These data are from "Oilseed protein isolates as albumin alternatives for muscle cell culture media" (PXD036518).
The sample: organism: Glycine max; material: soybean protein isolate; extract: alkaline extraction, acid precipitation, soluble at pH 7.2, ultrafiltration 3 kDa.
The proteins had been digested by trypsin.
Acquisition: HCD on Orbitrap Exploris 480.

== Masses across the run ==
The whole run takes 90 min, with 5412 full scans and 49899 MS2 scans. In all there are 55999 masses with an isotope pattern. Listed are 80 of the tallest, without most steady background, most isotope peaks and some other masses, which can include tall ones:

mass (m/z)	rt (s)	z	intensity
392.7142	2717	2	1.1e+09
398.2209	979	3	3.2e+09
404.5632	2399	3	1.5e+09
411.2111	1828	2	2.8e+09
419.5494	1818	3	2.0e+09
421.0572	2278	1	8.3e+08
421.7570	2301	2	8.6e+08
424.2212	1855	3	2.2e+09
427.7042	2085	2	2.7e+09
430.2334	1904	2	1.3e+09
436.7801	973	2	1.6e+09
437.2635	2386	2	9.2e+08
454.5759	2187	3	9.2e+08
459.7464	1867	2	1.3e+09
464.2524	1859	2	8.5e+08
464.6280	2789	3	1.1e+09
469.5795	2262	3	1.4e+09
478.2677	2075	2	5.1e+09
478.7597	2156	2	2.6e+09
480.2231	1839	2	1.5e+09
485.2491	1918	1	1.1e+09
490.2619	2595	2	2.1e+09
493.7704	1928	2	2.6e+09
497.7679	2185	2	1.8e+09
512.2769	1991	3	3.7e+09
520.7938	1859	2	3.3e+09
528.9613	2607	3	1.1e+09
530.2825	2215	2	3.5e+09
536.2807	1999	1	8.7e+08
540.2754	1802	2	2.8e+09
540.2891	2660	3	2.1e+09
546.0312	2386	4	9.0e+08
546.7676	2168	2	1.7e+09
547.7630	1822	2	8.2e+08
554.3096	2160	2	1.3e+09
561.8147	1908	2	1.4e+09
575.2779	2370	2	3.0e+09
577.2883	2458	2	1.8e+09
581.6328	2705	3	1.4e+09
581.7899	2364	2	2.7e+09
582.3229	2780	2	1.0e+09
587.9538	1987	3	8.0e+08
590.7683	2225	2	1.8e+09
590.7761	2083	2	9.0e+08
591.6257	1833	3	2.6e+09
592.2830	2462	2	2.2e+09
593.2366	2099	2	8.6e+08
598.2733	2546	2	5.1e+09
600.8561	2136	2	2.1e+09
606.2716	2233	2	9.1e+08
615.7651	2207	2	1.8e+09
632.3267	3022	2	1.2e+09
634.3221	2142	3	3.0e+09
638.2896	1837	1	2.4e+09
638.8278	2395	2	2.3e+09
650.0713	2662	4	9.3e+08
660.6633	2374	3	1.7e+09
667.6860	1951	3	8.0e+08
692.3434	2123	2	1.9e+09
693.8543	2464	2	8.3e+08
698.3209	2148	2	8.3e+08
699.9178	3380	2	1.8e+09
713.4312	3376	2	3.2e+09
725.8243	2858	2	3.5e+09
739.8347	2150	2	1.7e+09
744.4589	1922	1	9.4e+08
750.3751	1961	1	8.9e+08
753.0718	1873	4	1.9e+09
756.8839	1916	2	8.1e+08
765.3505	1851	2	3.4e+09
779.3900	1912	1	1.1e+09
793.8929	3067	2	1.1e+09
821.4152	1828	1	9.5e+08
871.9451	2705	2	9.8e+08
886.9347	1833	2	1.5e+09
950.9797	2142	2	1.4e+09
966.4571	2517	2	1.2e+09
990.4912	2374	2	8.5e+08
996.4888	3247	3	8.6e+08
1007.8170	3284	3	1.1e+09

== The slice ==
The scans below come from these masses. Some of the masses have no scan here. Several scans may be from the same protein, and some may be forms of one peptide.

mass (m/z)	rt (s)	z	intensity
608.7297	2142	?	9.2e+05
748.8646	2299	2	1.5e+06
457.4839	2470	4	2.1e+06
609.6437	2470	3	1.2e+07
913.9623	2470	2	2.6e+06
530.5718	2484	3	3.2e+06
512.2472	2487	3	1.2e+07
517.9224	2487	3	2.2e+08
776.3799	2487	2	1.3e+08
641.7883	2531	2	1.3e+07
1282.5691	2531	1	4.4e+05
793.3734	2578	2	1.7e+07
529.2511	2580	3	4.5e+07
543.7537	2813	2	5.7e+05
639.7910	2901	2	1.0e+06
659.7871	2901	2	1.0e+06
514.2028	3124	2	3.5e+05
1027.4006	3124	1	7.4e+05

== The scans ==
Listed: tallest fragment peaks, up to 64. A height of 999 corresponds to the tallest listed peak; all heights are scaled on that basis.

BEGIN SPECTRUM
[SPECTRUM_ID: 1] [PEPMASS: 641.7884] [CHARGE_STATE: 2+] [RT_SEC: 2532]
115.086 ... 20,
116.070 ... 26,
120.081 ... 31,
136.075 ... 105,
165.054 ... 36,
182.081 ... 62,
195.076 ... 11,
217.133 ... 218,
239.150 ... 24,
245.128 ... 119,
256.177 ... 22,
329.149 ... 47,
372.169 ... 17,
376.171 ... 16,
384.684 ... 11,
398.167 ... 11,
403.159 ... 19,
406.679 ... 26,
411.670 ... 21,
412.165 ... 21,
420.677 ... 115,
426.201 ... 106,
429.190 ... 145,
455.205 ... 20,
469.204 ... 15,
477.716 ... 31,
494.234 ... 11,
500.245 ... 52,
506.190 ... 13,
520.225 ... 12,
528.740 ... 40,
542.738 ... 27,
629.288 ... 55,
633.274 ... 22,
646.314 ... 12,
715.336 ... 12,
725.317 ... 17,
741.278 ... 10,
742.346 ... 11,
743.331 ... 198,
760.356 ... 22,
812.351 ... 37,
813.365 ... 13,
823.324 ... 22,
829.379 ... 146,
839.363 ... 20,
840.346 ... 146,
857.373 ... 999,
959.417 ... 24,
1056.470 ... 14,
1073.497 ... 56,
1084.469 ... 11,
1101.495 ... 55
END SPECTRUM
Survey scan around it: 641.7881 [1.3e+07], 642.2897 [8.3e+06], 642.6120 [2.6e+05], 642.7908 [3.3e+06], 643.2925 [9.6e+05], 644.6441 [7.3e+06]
Peak identities:
y1	182.081
y2	329.149
y3	426.201
b2	256.177
b4	500.245
b5	629.288
b6	743.331
b6++	372.169
b7	857.373
b7++	429.190
b8++	477.716
b9	1101.495
b2-NH3	239.150
b6-H2O	725.317
b7-H2O	839.363
b7-NH3	840.346
b7-NH3++	420.677
b8-NH3++	469.204
b9-NH3	1084.469
b9-NH3++	542.738
a6	715.336
a7	829.379
a9	1073.497
prec-NH3++	633.274
internal-PF-CO	217.133
internal-PF	245.128
imm. F	120.081
imm. Y	136.075
Hits:
  VREDENNPFY | 99%
Source protein: Beta-conglycinin beta subunit 2 (CG-4, F7J077)

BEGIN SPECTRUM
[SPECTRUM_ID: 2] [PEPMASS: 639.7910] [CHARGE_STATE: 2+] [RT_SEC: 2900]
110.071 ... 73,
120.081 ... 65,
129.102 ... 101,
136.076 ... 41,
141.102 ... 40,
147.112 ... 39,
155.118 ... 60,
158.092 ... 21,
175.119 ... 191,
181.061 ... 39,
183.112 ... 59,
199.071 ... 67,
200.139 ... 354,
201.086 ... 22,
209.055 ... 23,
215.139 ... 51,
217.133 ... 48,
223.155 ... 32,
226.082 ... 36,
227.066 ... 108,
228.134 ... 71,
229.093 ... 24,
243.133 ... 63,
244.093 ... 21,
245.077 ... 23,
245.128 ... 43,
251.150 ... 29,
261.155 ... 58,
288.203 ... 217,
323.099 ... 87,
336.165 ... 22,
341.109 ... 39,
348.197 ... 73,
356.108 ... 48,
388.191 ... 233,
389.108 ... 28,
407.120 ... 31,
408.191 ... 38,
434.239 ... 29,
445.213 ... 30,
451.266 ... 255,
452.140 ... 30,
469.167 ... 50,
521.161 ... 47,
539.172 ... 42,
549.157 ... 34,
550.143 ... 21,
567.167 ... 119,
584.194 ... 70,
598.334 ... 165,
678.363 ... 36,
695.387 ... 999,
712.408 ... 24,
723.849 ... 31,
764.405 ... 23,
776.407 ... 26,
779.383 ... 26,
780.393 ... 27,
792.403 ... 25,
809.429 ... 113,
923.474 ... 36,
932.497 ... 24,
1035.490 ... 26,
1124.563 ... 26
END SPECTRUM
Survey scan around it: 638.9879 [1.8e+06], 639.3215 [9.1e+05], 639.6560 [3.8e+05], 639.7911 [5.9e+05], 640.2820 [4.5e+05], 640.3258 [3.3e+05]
Peak identities:
y1	175.119
y2	288.203
y3	451.266
y4	598.334
y5	695.387
y5++	348.197
y6	809.429
y7	923.474
b2	227.066
b3	356.108
b5	584.194
y1-NH3	158.092
y3-NH3	434.239
y5-NH3	678.363
y6-NH3	792.403
y8-NH3	1035.490
b2-H2O	209.055
b4-H2O	452.140
b5-NH3	567.167
a2	199.071
internal-PF-CO	217.133
internal-EN-H2O	226.082
internal-NN	229.093
internal-EN	244.093
internal-PF	245.128
internal-D(-h2o)EN-H2O	323.099
internal-D(-h2o)EN	341.109
internal-PFY	408.191
imm. F	120.081
imm. Y	136.076
Hits:
  ED(-h2o)ENNPFYLR | 40%
  E(-h2o)DENNPFYLR | 40%
  EDE(-h2o)NNPFYLR | 5%
Source protein: Beta-conglycinin beta subunit 2 (CG-4, F7J077)

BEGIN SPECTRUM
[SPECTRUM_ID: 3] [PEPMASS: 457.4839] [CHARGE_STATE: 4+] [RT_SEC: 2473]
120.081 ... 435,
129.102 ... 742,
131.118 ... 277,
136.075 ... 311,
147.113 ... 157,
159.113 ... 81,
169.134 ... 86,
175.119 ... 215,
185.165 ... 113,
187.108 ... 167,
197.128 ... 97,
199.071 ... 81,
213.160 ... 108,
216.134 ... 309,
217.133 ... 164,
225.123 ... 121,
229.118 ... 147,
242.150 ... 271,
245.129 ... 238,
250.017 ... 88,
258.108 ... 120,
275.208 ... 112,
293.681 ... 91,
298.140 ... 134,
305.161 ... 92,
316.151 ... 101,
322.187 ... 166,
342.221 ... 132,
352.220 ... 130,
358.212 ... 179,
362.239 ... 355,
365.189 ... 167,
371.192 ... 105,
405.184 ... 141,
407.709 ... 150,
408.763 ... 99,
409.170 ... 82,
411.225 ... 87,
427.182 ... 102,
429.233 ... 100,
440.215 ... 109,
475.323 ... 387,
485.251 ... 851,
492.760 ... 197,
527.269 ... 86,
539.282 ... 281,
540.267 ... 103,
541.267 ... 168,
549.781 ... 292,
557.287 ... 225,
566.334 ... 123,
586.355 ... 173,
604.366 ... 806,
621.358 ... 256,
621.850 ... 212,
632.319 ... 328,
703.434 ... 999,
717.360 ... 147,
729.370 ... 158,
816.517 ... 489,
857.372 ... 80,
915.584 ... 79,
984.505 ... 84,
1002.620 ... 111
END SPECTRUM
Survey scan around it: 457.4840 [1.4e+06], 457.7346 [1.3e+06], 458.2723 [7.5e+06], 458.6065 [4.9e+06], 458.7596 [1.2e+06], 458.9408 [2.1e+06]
Peak identities:
y1	175.119
y2	322.187
y3	485.251
y4	632.319
y5	729.370
y5++	365.189
b8	984.505
b8++	492.760
b9++	549.781
y2-NH3	305.161
b9-NH3++	541.267
imm. F	120.081
imm. Y	136.075
Hits:
  LKVREDENNPFYFR | 90%
Source protein: a variant or close relative of Beta-conglycinin beta subunit 2 (CG-4, F7J077)
Another precursor seems to contribute: LQESVIVEISKK, 3+, precursor 458.27. Ions: y1 147.113, b2 242.150, y2 275.208, y3 362.239, b3 371.192, y4 475.323, y5 604.366, y6 703.434, y7 816.517, y8 915.584, y9 1002.620

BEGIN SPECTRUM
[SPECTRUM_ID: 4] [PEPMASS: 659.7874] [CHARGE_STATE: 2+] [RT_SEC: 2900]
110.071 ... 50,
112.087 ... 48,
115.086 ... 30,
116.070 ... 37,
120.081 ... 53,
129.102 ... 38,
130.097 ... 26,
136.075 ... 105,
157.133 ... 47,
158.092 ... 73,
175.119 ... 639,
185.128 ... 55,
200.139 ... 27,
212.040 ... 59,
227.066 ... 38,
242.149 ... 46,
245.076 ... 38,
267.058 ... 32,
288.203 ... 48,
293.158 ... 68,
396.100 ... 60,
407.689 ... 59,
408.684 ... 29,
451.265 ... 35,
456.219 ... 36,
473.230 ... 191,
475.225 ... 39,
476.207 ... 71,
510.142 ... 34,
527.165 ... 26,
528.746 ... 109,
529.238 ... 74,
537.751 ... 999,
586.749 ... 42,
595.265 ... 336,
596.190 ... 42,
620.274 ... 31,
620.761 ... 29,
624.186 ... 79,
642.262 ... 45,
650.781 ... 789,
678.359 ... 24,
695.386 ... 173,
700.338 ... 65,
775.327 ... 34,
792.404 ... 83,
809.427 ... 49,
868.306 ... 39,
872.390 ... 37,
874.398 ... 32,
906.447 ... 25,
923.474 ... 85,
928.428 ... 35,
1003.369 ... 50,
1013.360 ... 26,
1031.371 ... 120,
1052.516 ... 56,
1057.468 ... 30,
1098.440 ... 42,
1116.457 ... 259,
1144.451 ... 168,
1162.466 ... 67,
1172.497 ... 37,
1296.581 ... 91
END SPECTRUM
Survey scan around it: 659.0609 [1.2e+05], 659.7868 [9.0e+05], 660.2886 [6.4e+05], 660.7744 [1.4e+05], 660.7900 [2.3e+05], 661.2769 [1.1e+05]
Peak identities:
y1	175.119
y2	288.203
y3	451.265
y5	695.386
y6	809.427
y7	923.474
y8	1052.516
y9++	595.265
b2	267.058
b3	396.100
b4	510.142
b5	624.186
b7	868.306
b8	1031.371
b9	1144.451
y1-NH3	158.092
y5-NH3	678.359
y6-NH3	792.404
y7-NH3	906.447
y9-NH3	1172.497
y9-NH3++	586.749
b8-H2O	1013.360
a5	596.190
a8	1003.369
a9	1116.457
prec-H2O++	650.781
imm. R-NH3	112.087
imm. F	120.081
imm. Y	136.075
Hits:
  EDENNPFYLR with a sodium ion in place of a proton (+21.982 Da) (unlocalised) | 90%
Source protein: Beta-conglycinin beta subunit 2 (CG-4, F7J077)

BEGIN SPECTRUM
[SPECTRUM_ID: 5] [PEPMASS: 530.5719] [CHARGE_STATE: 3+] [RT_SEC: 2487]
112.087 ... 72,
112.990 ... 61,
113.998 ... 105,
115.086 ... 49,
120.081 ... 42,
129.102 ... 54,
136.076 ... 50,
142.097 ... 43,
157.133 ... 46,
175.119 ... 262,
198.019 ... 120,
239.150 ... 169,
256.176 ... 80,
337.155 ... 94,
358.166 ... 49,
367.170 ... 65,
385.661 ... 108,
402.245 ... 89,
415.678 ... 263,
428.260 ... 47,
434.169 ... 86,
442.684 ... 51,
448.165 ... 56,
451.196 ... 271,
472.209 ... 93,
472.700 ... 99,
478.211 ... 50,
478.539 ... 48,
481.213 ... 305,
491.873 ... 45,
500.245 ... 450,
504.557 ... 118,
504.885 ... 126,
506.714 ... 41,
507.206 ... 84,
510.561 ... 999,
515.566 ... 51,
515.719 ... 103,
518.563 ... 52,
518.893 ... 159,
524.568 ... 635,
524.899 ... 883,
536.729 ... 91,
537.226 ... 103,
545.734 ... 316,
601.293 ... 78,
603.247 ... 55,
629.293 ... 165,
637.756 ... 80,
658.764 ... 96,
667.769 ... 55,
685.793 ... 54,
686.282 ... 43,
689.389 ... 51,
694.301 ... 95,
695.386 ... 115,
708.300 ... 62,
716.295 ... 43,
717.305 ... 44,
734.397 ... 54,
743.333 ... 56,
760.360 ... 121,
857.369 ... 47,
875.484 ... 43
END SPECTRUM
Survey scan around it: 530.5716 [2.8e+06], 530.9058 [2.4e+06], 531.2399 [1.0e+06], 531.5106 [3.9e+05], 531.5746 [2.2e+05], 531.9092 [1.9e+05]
Peak identities: no ion series assigned
Hits: unknown

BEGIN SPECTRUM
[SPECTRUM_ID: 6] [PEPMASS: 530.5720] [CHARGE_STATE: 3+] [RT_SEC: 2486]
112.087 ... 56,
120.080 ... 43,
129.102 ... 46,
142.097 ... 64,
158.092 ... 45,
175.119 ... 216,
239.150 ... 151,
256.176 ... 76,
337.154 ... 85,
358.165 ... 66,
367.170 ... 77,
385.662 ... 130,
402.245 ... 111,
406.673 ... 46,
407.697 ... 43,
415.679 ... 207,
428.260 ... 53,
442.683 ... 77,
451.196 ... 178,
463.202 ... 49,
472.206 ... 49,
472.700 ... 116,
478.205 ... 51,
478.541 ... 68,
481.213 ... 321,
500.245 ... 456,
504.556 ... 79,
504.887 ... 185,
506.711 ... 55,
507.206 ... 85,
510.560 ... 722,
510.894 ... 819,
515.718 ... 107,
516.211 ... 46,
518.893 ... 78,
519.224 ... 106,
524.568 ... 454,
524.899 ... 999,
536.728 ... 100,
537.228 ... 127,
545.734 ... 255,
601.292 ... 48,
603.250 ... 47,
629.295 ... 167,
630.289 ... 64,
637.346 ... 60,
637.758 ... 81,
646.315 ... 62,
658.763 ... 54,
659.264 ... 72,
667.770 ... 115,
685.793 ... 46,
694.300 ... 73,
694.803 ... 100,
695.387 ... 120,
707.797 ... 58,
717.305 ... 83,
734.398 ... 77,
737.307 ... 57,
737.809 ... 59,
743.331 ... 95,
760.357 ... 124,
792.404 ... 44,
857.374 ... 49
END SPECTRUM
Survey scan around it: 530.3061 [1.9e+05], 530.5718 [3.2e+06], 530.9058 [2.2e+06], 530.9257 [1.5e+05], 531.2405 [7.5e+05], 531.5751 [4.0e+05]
Peak identities: no ion series assigned
Hits: no confident match

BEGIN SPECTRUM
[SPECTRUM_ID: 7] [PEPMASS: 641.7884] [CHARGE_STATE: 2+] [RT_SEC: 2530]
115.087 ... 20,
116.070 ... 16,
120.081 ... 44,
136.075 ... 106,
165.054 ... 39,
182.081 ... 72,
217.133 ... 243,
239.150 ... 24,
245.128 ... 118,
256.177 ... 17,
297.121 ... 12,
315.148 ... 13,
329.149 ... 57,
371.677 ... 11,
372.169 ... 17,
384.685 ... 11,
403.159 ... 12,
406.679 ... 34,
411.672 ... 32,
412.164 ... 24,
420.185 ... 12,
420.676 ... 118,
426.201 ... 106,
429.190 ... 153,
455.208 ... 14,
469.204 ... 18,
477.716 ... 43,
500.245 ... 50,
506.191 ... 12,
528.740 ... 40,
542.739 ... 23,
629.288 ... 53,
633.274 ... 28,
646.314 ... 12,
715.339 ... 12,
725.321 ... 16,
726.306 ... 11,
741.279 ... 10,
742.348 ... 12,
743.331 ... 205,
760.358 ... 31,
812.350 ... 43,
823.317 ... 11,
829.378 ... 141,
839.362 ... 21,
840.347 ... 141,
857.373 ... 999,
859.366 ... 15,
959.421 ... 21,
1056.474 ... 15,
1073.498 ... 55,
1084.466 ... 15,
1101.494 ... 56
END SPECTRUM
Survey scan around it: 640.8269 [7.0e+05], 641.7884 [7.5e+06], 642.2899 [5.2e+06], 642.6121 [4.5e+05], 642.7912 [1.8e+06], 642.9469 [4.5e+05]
The same precursor as scan 1 and at about the same time. Shared peaks include that scan's b6++, b7, b7++, b8++, b9, y1, y2 and y3.
Peak identities:
y1	182.081
y2	329.149
y3	426.201
b2	256.177
b4	500.245
b5	629.288
b5++	315.148
b6	743.331
b6++	372.169
b7	857.373
b7++	429.190
b8++	477.716
b9	1101.494
b2-NH3	239.150
b6-H2O	725.321
b6-NH3	726.306
b7-H2O	839.362
b7-NH3	840.347
b7-H2O++	420.185
b7-NH3++	420.676
b8-NH3++	469.204
b9-NH3	1084.466
b9-NH3++	542.739
a6	715.339
a7	829.378
a9	1073.498
prec-NH3++	633.274
internal-PF-CO	217.133
internal-PF	245.128
imm. F	120.081
imm. Y	136.075
Hits:
  VREDENNPFY | 99%
Source protein: Beta-conglycinin beta subunit 2 (CG-4, F7J077)

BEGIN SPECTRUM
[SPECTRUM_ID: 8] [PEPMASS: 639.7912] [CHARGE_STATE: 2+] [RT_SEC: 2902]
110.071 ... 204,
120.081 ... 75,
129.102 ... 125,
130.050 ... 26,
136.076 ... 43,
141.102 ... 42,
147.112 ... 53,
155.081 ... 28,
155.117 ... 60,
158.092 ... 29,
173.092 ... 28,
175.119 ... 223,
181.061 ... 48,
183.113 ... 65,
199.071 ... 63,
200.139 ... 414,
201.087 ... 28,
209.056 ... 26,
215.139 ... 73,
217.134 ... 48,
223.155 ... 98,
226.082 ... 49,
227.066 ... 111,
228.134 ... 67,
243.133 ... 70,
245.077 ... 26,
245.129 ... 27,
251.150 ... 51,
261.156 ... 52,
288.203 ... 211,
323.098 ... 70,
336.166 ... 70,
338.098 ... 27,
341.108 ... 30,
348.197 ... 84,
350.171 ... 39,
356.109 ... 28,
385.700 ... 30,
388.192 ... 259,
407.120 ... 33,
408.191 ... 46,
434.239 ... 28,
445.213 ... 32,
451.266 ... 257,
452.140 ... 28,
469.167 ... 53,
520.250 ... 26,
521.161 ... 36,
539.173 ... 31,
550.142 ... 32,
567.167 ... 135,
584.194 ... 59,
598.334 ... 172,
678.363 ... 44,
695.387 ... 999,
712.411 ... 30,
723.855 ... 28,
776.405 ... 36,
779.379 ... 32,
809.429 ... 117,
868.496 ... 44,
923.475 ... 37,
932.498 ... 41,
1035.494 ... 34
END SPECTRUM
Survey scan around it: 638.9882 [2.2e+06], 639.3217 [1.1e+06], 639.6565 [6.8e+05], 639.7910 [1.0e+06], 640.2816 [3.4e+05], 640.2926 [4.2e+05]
Peak identities:
y1	175.119
y2	288.203
y3	451.266
y4	598.334
y5	695.387
y5++	348.197
y6	809.429
y7	923.475
b2	227.066
b3	356.109
b5	584.194
y1-NH3	158.092
y3-NH3	434.239
y5-NH3	678.363
y8-NH3	1035.494
b2-H2O	209.056
b3-H2O	338.098
b4-H2O	452.140
b5-NH3	567.167
a2	199.071
internal-PF-CO	217.134
internal-PF	245.129
internal-D(-h2o)EN-H2O	323.098
internal-D(-h2o)EN	341.108
internal-PFY	408.191
imm. F	120.081
imm. Y	136.076
Hits:
  ED(-h2o)ENNPFYLR | 45%
  E(-h2o)DENNPFYLR | 30%
  EDE(-h2o)NNPFYLR | 15%
Source protein: Beta-conglycinin beta subunit 2 (CG-4, F7J077)

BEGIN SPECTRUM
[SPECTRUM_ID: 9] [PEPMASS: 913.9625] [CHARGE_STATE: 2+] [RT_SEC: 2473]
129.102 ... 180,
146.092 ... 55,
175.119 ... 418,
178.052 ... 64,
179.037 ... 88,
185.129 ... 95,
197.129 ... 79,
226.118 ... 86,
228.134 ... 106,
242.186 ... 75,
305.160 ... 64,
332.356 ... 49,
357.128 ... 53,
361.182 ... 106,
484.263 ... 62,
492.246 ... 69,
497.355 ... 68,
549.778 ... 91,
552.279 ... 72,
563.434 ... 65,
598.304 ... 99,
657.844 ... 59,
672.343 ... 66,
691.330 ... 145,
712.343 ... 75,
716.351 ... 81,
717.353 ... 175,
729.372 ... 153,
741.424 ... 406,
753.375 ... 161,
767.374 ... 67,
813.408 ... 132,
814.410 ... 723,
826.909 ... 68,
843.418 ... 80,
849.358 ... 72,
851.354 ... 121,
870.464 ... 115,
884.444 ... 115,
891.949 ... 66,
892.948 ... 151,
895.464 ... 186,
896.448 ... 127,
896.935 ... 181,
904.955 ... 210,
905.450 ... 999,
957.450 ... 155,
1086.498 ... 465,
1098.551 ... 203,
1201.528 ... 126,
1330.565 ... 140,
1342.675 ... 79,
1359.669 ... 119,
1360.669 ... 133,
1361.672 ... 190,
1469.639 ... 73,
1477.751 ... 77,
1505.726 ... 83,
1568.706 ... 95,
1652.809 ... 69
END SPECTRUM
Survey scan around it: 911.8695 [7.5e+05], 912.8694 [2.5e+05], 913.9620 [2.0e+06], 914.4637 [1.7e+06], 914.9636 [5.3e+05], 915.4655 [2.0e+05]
The same neutral mass as scan 3, in a different charge state and at about the same time. The peaks in common include that scan's b9++, y1 and y5.
Peak identities:
y1	175.119
y5	729.372
y6	843.418
y7	957.450
y8	1086.498
y9	1201.528
y10	1330.565
b2	242.186
b4	497.355
b6	741.424
b7	870.464
b9	1098.551
b9++	549.778
b10++	598.304
b11	1342.675
b12	1505.726
b12++	753.375
b13	1652.809
b13++	826.909
y2-NH3	305.160
y5-NH3	712.343
y11-NH3	1469.639
y12-NH3	1568.706
prec-H2O++	904.955
prec-NH3++	905.450
Hits:
  LKVREDENNPFYFR | 99%
Source protein: a variant or close relative of Beta-conglycinin beta subunit 2 (CG-4, F7J077)

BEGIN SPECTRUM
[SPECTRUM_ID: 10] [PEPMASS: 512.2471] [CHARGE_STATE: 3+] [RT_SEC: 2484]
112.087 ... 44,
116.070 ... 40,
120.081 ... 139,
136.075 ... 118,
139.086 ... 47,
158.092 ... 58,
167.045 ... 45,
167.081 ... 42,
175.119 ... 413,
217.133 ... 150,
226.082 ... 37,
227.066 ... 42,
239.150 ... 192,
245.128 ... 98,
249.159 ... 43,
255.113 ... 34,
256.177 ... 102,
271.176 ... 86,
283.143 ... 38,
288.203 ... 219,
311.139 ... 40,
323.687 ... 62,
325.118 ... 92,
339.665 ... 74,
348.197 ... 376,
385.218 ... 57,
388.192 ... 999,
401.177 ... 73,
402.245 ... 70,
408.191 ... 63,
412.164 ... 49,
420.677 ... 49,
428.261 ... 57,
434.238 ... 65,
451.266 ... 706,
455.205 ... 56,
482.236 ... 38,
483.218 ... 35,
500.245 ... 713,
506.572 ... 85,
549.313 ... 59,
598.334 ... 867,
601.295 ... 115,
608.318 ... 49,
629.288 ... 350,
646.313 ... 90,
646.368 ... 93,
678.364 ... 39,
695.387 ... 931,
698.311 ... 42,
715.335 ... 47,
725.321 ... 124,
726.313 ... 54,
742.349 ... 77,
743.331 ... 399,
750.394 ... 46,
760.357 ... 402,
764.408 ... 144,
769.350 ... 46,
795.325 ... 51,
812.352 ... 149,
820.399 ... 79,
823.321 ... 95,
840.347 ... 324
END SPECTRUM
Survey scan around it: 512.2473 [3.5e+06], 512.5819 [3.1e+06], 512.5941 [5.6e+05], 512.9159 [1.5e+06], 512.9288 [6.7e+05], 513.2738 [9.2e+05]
Compared with scan 1, the neutral mass is about 252.16 Da heavier. Shared peaks include scan 1's b2, b4, b5 and b6.
Peak identities:
y1	175.119
y2	288.203
y3	451.266
y4	598.334
y5	695.387
y5++	348.197
b2	256.177
b3	385.218
b4	500.245
b5	629.288
b6	743.331
b7	840.347
b7++	420.677
y1-NH3	158.092
y2-NH3	271.176
y3-NH3	434.238
y5-NH3	678.364
y6-NH3++	388.192
b2-NH3	239.150
b2-NH3++	120.081
b4-H2O	482.236
b4-NH3	483.218
b6-H2O	725.321
b7-NH3	823.321
b7-NH3++	412.164
a5	601.295
a6	715.335
a7	812.352
prec-NH3+++	506.572
internal-PF-CO	217.133
internal-PF	245.128
internal-FY-CO	283.143
internal-FY	311.139
internal-RED	401.177
internal-PFY	408.191
imm. R-NH3	112.087
imm. Y	136.075
Hits:
  VREDENN(-nh3)PFYLR | 70%
Source protein: Beta-conglycinin beta subunit 2 (CG-4, F7J077), if the peptide is right

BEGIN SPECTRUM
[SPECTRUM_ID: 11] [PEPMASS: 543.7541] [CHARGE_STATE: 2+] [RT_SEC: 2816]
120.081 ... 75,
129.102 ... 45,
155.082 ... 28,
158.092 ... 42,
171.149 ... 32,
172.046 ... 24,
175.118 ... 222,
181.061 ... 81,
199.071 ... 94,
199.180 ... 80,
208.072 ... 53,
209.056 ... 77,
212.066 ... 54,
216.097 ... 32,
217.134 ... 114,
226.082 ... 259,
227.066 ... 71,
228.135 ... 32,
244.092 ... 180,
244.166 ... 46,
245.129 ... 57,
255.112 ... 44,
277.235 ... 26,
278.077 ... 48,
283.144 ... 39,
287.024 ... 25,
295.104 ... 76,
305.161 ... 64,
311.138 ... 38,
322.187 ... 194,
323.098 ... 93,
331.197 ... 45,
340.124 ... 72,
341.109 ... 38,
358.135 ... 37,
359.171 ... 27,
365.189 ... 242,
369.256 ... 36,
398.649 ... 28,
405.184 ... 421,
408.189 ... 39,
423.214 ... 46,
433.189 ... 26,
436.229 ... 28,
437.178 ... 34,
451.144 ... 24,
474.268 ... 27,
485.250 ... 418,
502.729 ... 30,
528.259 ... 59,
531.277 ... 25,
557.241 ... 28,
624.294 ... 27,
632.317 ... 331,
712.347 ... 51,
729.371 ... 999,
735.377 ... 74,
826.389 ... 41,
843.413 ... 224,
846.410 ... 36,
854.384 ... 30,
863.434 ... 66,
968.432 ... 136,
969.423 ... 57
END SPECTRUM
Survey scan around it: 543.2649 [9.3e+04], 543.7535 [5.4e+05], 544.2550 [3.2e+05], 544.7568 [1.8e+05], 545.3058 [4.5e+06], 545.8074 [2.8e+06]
Against scan 3, this peptide measures about 740.41 Da lighter. Recurring here: scan 3's y1, y2, y3, y4, y5 and y5++. Shifted by that mass: that scan's b8 to 244.092 (b2 here).
Peak identities:
y1	175.118
y2	322.187
y3	485.250
y4	632.317
y5	729.371
y5++	365.189
y6	843.413
b2	244.092
b3	358.135
y1-NH3	158.092
y2-NH3	305.161
y5-NH3	712.347
y6-NH3	826.389
b2-H2O	226.082
b2-NH3	227.066
b3-H2O	340.124
b3-NH3	341.109
b4-H2O	437.178
a2	216.097
internal-PF-CO	217.134
internal-PF	245.129
internal-FY-CO	283.144
internal-FY	311.138
internal-NPF	359.171
internal-PFY	408.189
imm. F	120.081
Hits:
  ENNPFYFR | 99%
Source protein: a variant or close relative of Beta-conglycinin beta subunit 2 (CG-4, F7J077)

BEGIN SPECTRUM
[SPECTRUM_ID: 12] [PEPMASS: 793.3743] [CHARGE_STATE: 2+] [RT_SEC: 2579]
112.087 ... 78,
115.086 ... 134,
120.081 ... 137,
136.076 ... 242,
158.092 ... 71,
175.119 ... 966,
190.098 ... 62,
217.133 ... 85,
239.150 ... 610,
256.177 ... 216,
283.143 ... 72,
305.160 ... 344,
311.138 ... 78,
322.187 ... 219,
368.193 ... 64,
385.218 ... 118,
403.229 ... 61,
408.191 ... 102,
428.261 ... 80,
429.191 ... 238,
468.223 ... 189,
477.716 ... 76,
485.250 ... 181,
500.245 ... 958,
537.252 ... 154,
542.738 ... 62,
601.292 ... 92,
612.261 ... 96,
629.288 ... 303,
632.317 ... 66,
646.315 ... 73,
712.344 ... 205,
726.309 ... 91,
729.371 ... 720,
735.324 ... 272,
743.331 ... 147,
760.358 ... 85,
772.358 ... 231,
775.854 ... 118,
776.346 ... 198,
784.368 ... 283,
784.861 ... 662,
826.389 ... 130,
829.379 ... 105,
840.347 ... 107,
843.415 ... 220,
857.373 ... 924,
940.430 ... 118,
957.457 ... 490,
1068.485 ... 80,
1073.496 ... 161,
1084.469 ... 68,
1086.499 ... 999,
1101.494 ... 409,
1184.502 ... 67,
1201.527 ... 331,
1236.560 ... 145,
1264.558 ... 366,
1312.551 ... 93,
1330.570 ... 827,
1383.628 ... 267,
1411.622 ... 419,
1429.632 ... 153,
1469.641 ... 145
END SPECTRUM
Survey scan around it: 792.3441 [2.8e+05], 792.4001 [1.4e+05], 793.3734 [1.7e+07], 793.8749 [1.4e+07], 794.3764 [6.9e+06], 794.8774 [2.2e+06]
Relative to scan 3, this peptide measures about 241.17 Da lighter. Shared peaks include that scan's y1, y2, y3, y4 and y5. Shifted by that mass, divided by the ion's charge: scan 3's b8 to 743.331 (b6 here), b9++ to 429.191 (b7++ here).
Peak identities:
y1	175.119
y2	322.187
y3	485.250
y4	632.317
y5	729.371
y6	843.415
y7	957.457
y8	1086.499
y9	1201.527
y10	1330.570
b2	256.177
b3	385.218
b4	500.245
b5	629.288
b6	743.331
b7	857.373
b7++	429.191
b8++	477.716
b9	1101.494
b10	1264.558
b11	1411.622
y1-NH3	158.092
y2-NH3	305.160
y3-NH3	468.223
y5-NH3	712.344
y6-NH3	826.389
y7-NH3	940.430
y8-H2O	1068.485
y9-NH3	1184.502
y10-H2O	1312.551
y11-NH3	1469.641
y11-NH3++	735.324
b2-NH3	239.150
b3-NH3	368.193
b5-NH3	612.261
b6-NH3	726.309
b7-NH3	840.347
b9-NH3	1084.469
b9-NH3++	542.738
a5	601.292
a7	829.379
a9	1073.496
a10	1236.560
a11	1383.628
prec-H2O++	784.368
prec-NH3++	784.861
internal-FY-CO	283.143
internal-FY	311.138
internal-PFY	408.191
imm. R-NH3	112.087
imm. F	120.081
imm. Y	136.076
Hits:
  VREDENNPFYFR | 99%
Source protein: a variant or close relative of Beta-conglycinin beta subunit 2 (CG-4, F7J077)

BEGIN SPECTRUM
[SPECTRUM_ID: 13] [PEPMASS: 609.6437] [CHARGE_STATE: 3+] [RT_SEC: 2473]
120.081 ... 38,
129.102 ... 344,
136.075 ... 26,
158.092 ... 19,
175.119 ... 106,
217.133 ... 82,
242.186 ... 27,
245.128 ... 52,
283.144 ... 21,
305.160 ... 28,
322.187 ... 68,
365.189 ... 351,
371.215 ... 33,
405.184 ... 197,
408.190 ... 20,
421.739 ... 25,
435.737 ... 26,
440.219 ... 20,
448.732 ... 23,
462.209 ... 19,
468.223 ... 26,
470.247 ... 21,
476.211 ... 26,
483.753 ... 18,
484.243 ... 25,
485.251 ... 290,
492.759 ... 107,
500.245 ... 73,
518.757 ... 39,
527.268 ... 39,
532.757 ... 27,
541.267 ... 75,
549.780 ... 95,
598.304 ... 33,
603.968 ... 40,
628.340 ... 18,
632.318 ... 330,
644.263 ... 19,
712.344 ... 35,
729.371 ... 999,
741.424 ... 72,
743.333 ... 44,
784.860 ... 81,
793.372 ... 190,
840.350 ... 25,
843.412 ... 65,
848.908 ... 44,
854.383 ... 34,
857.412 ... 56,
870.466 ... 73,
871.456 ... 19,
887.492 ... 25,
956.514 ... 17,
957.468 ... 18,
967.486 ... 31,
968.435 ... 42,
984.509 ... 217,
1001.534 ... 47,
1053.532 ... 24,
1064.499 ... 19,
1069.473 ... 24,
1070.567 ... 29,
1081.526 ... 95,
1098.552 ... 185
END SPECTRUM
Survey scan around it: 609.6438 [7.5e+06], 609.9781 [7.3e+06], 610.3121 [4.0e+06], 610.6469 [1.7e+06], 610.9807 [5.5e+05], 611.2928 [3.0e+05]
The same neutral mass as scan 9, in a different charge state and at about the same time. Shared peaks include that scan's b6, b7, b9, b9++, b10++, y1, y5 and y6.
Peak identities:
y1	175.119
y2	322.187
y3	485.251
y4	632.318
y5	729.371
y5++	365.189
y6	843.412
y12++	793.372
y13++	857.412
b2	242.186
b6	741.424
b6++	371.215
b7	870.466
b7++	435.737
b8	984.509
b8++	492.759
b9	1098.552
b9++	549.780
b10++	598.304
y1-NH3	158.092
y2-NH3	305.160
y3-NH3	468.223
y5-NH3	712.344
y8-NH3	1069.473
y12-NH3++	784.860
y13-NH3++	848.908
b8-NH3	967.486
b8-H2O++	483.753
b8-NH3++	484.243
b9-NH3	1081.526
b9-NH3++	541.267
a8	956.514
prec-NH3+++	603.968
internal-PF-CO	217.133
internal-PF	245.128
internal-PFY	408.190
internal-VRED	500.245
imm. F	120.081
imm. Y	136.075
Hits:
  LKVREDENNPFYFR | 99%
Source protein: a variant or close relative of Beta-conglycinin beta subunit 2 (CG-4, F7J077)

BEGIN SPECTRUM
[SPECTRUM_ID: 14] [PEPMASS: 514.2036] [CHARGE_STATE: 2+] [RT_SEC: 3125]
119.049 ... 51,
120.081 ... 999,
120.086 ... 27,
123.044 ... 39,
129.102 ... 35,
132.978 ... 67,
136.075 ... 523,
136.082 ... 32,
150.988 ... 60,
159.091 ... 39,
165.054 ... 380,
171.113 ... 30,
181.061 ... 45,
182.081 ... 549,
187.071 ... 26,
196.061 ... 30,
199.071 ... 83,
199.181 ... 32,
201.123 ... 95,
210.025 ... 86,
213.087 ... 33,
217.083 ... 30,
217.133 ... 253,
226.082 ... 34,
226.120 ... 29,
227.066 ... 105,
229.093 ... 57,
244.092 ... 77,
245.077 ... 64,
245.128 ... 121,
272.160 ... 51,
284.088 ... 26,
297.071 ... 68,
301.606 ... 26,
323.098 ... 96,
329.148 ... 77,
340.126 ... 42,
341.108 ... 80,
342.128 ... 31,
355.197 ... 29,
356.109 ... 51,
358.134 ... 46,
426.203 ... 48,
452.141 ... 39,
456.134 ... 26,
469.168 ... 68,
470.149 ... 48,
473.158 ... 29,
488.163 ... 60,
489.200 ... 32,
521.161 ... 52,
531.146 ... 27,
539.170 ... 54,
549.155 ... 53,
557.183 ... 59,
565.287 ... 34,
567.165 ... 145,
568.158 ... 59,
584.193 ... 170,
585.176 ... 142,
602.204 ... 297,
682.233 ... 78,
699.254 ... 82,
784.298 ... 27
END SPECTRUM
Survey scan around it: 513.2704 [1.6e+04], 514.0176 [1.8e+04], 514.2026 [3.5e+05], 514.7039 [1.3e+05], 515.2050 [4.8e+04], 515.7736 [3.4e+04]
Relative to scan 1, the neutral mass is about 255.17 Da lighter. The peaks in common include that scan's y1, y2 and y3. Moved by the same mass: that scan's b4 to 245.077 (b2 here), b6 to 488.163 (b4 here), b7 to 602.204 (b5 here).
Peak identities:
y1	182.081
y2	329.148
y3	426.203
b2	245.077
b4	488.163
b5	602.204
b6	699.254
b2-H2O	227.066
b3-H2O	356.109
b4-H2O	470.149
b5-H2O	584.193
b5-NH3	585.176
b6-NH3	682.233
a2	217.083
internal-PF-CO	217.133
internal-EN-H2O	226.082
internal-NN	229.093
internal-EN	244.092
internal-PF	245.128
internal-ENN-H2O	340.126
internal-ENN	358.134
internal-DENN	473.158
imm. F	120.081
imm. Y	136.075
Hits:
  EDENNPFY | 99%
Source protein: Beta-conglycinin beta subunit 2 (CG-4, F7J077)

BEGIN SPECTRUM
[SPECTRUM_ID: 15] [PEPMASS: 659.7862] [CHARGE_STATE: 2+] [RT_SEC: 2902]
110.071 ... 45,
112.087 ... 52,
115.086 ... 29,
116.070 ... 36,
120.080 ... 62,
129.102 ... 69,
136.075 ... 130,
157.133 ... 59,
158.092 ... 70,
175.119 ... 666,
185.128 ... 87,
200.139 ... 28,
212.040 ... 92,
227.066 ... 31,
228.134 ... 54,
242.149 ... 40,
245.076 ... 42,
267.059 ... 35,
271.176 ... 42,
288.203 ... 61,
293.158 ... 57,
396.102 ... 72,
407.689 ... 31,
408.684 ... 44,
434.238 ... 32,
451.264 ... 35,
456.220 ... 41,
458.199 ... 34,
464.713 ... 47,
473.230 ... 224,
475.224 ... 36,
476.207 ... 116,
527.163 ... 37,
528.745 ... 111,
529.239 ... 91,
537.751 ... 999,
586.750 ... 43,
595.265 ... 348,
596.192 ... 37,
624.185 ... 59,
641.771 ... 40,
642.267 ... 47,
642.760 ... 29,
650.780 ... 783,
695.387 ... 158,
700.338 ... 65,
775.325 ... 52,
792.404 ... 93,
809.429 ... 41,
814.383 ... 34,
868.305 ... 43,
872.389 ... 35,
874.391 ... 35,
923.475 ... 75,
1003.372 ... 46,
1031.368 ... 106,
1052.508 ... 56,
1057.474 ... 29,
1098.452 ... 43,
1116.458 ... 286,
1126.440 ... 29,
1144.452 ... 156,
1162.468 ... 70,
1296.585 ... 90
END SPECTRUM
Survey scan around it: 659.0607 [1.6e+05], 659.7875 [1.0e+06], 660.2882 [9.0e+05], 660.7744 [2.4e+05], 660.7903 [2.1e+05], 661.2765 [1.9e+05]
The same precursor as scan 4 and at about the same time. A modification may sit on another residue here, which would move the fragments between the two sites. Shared peaks include scan 4's b9, y1, y2, y3, y5, y6, y7 and y8.
Peak identities:
y1	175.119
y2	288.203
y3	451.264
y5	695.387
y6	809.429
y7	923.475
y8	1052.508
b2	267.059
b3	396.102
b5	624.185
b7	868.305
b8	1031.368
b9	1144.452
y1-NH3	158.092
y2-NH3	271.176
y3-NH3	434.238
y6-NH3	792.404
b9-H2O	1126.440
a5	596.192
a8	1003.372
a9	1116.458
prec-H2O++	650.780
internal-DE-H2O	227.066
internal-DE	245.076
imm. R-NH3	112.087
imm. F	120.080
imm. Y	136.075
Hits:
  EDENNPFYLR with a sodium ion in place of a proton (+21.982 Da); the site is not settled | 90%
Source protein: Beta-conglycinin beta subunit 2 (CG-4, F7J077)

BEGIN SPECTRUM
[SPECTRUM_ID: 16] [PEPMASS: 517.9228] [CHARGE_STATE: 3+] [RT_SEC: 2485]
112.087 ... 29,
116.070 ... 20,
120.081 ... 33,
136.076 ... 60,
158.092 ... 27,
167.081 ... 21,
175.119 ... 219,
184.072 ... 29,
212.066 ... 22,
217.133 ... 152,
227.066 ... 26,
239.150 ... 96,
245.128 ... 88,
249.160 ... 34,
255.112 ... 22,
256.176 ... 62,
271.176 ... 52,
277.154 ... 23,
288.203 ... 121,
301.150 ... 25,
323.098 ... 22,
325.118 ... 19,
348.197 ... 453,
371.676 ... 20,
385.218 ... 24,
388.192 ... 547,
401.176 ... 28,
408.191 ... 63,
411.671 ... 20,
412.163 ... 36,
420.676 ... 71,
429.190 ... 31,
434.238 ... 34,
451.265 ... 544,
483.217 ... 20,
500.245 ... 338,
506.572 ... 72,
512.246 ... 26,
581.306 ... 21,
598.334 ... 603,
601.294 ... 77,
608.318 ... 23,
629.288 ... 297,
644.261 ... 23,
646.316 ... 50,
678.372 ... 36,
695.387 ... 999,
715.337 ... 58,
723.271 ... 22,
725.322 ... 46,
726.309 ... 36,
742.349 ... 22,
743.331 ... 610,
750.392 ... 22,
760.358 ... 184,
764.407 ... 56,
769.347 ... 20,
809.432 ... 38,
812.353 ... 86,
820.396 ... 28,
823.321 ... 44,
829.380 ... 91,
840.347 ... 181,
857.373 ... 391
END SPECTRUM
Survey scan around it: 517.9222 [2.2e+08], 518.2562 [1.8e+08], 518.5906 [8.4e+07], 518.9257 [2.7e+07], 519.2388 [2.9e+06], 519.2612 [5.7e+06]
Compared with scan 1, the neutral mass is about 269.18 Da heavier. Shared peaks include scan 1's b2, b4, b5, b6, b7 and b7++. Moved by the same mass: scan 1's y1 to 451.265 (y3 here), y2 to 598.334 (y4 here), y3 to 695.387 (y5 here).
Peak identities:
y1	175.119
y2	288.203
y3	451.265
y4	598.334
y5	695.387
y5++	348.197
y6	809.432
b2	256.176
b3	385.218
b4	500.245
b5	629.288
b6	743.331
b7	857.373
b7++	429.190
y1-NH3	158.092
y2-NH3	271.176
y3-NH3	434.238
y4-NH3	581.306
b2-NH3	239.150
b2-NH3++	120.081
b4-NH3	483.217
b6-H2O	725.322
b6-NH3	726.309
b7-NH3	840.347
b7-NH3++	420.676
a5	601.294
a6	715.337
a7	829.380
prec-NH3+++	512.246
internal-PF-CO	217.133
internal-PF	245.128
internal-YL-CO	249.160
internal-YL	277.154
internal-RED	401.176
internal-PFY	408.191
imm. R-NH3	112.087
imm. Y	136.076
Hits:
  VREDENNPFYLR | 99%
Source protein: Beta-conglycinin beta subunit 2 (CG-4, F7J077)

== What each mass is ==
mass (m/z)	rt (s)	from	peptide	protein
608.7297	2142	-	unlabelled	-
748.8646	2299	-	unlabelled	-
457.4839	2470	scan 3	LKVREDENNPFYFR	a variant or close relative of CG-4
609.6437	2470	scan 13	LKVREDENNPFYFR	a variant or close relative of CG-4
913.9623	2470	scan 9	LKVREDENNPFYFR	a variant or close relative of CG-4
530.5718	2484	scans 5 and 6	unlabelled	-
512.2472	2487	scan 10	VREDENN(-nh3)PFYLR (uncertain)	CG-4, if the peptide is right
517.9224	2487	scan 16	VREDENNPFYLR	CG-4
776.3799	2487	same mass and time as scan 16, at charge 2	VREDENNPFYLR	CG-4
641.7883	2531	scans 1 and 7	VREDENNPFY	CG-4
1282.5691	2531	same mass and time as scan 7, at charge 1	VREDENNPFY	CG-4
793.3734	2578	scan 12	VREDENNPFYFR	a variant or close relative of CG-4
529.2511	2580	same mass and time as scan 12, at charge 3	VREDENNPFYFR	a variant or close relative of CG-4
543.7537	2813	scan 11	ENNPFYFR	a variant or close relative of CG-4
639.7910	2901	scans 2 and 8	ED(-h2o)ENNPFYLR (site uncertain)	CG-4
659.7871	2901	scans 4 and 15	EDENNPFYLR with a sodium ion in place of a proton (+21.982 Da) (unlocalised)	CG-4
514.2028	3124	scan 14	EDENNPFY	CG-4
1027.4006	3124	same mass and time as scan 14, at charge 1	EDENNPFY	CG-4

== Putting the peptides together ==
- Scans 1, 2, 3, 4, 7, 8, 9, 11, 12, 13, 14, 15 and 16: 7 peptides of Beta-conglycinin beta subunit 2 (CG-4, F7J077) or of its close relatives. Scan 10 may belong here too.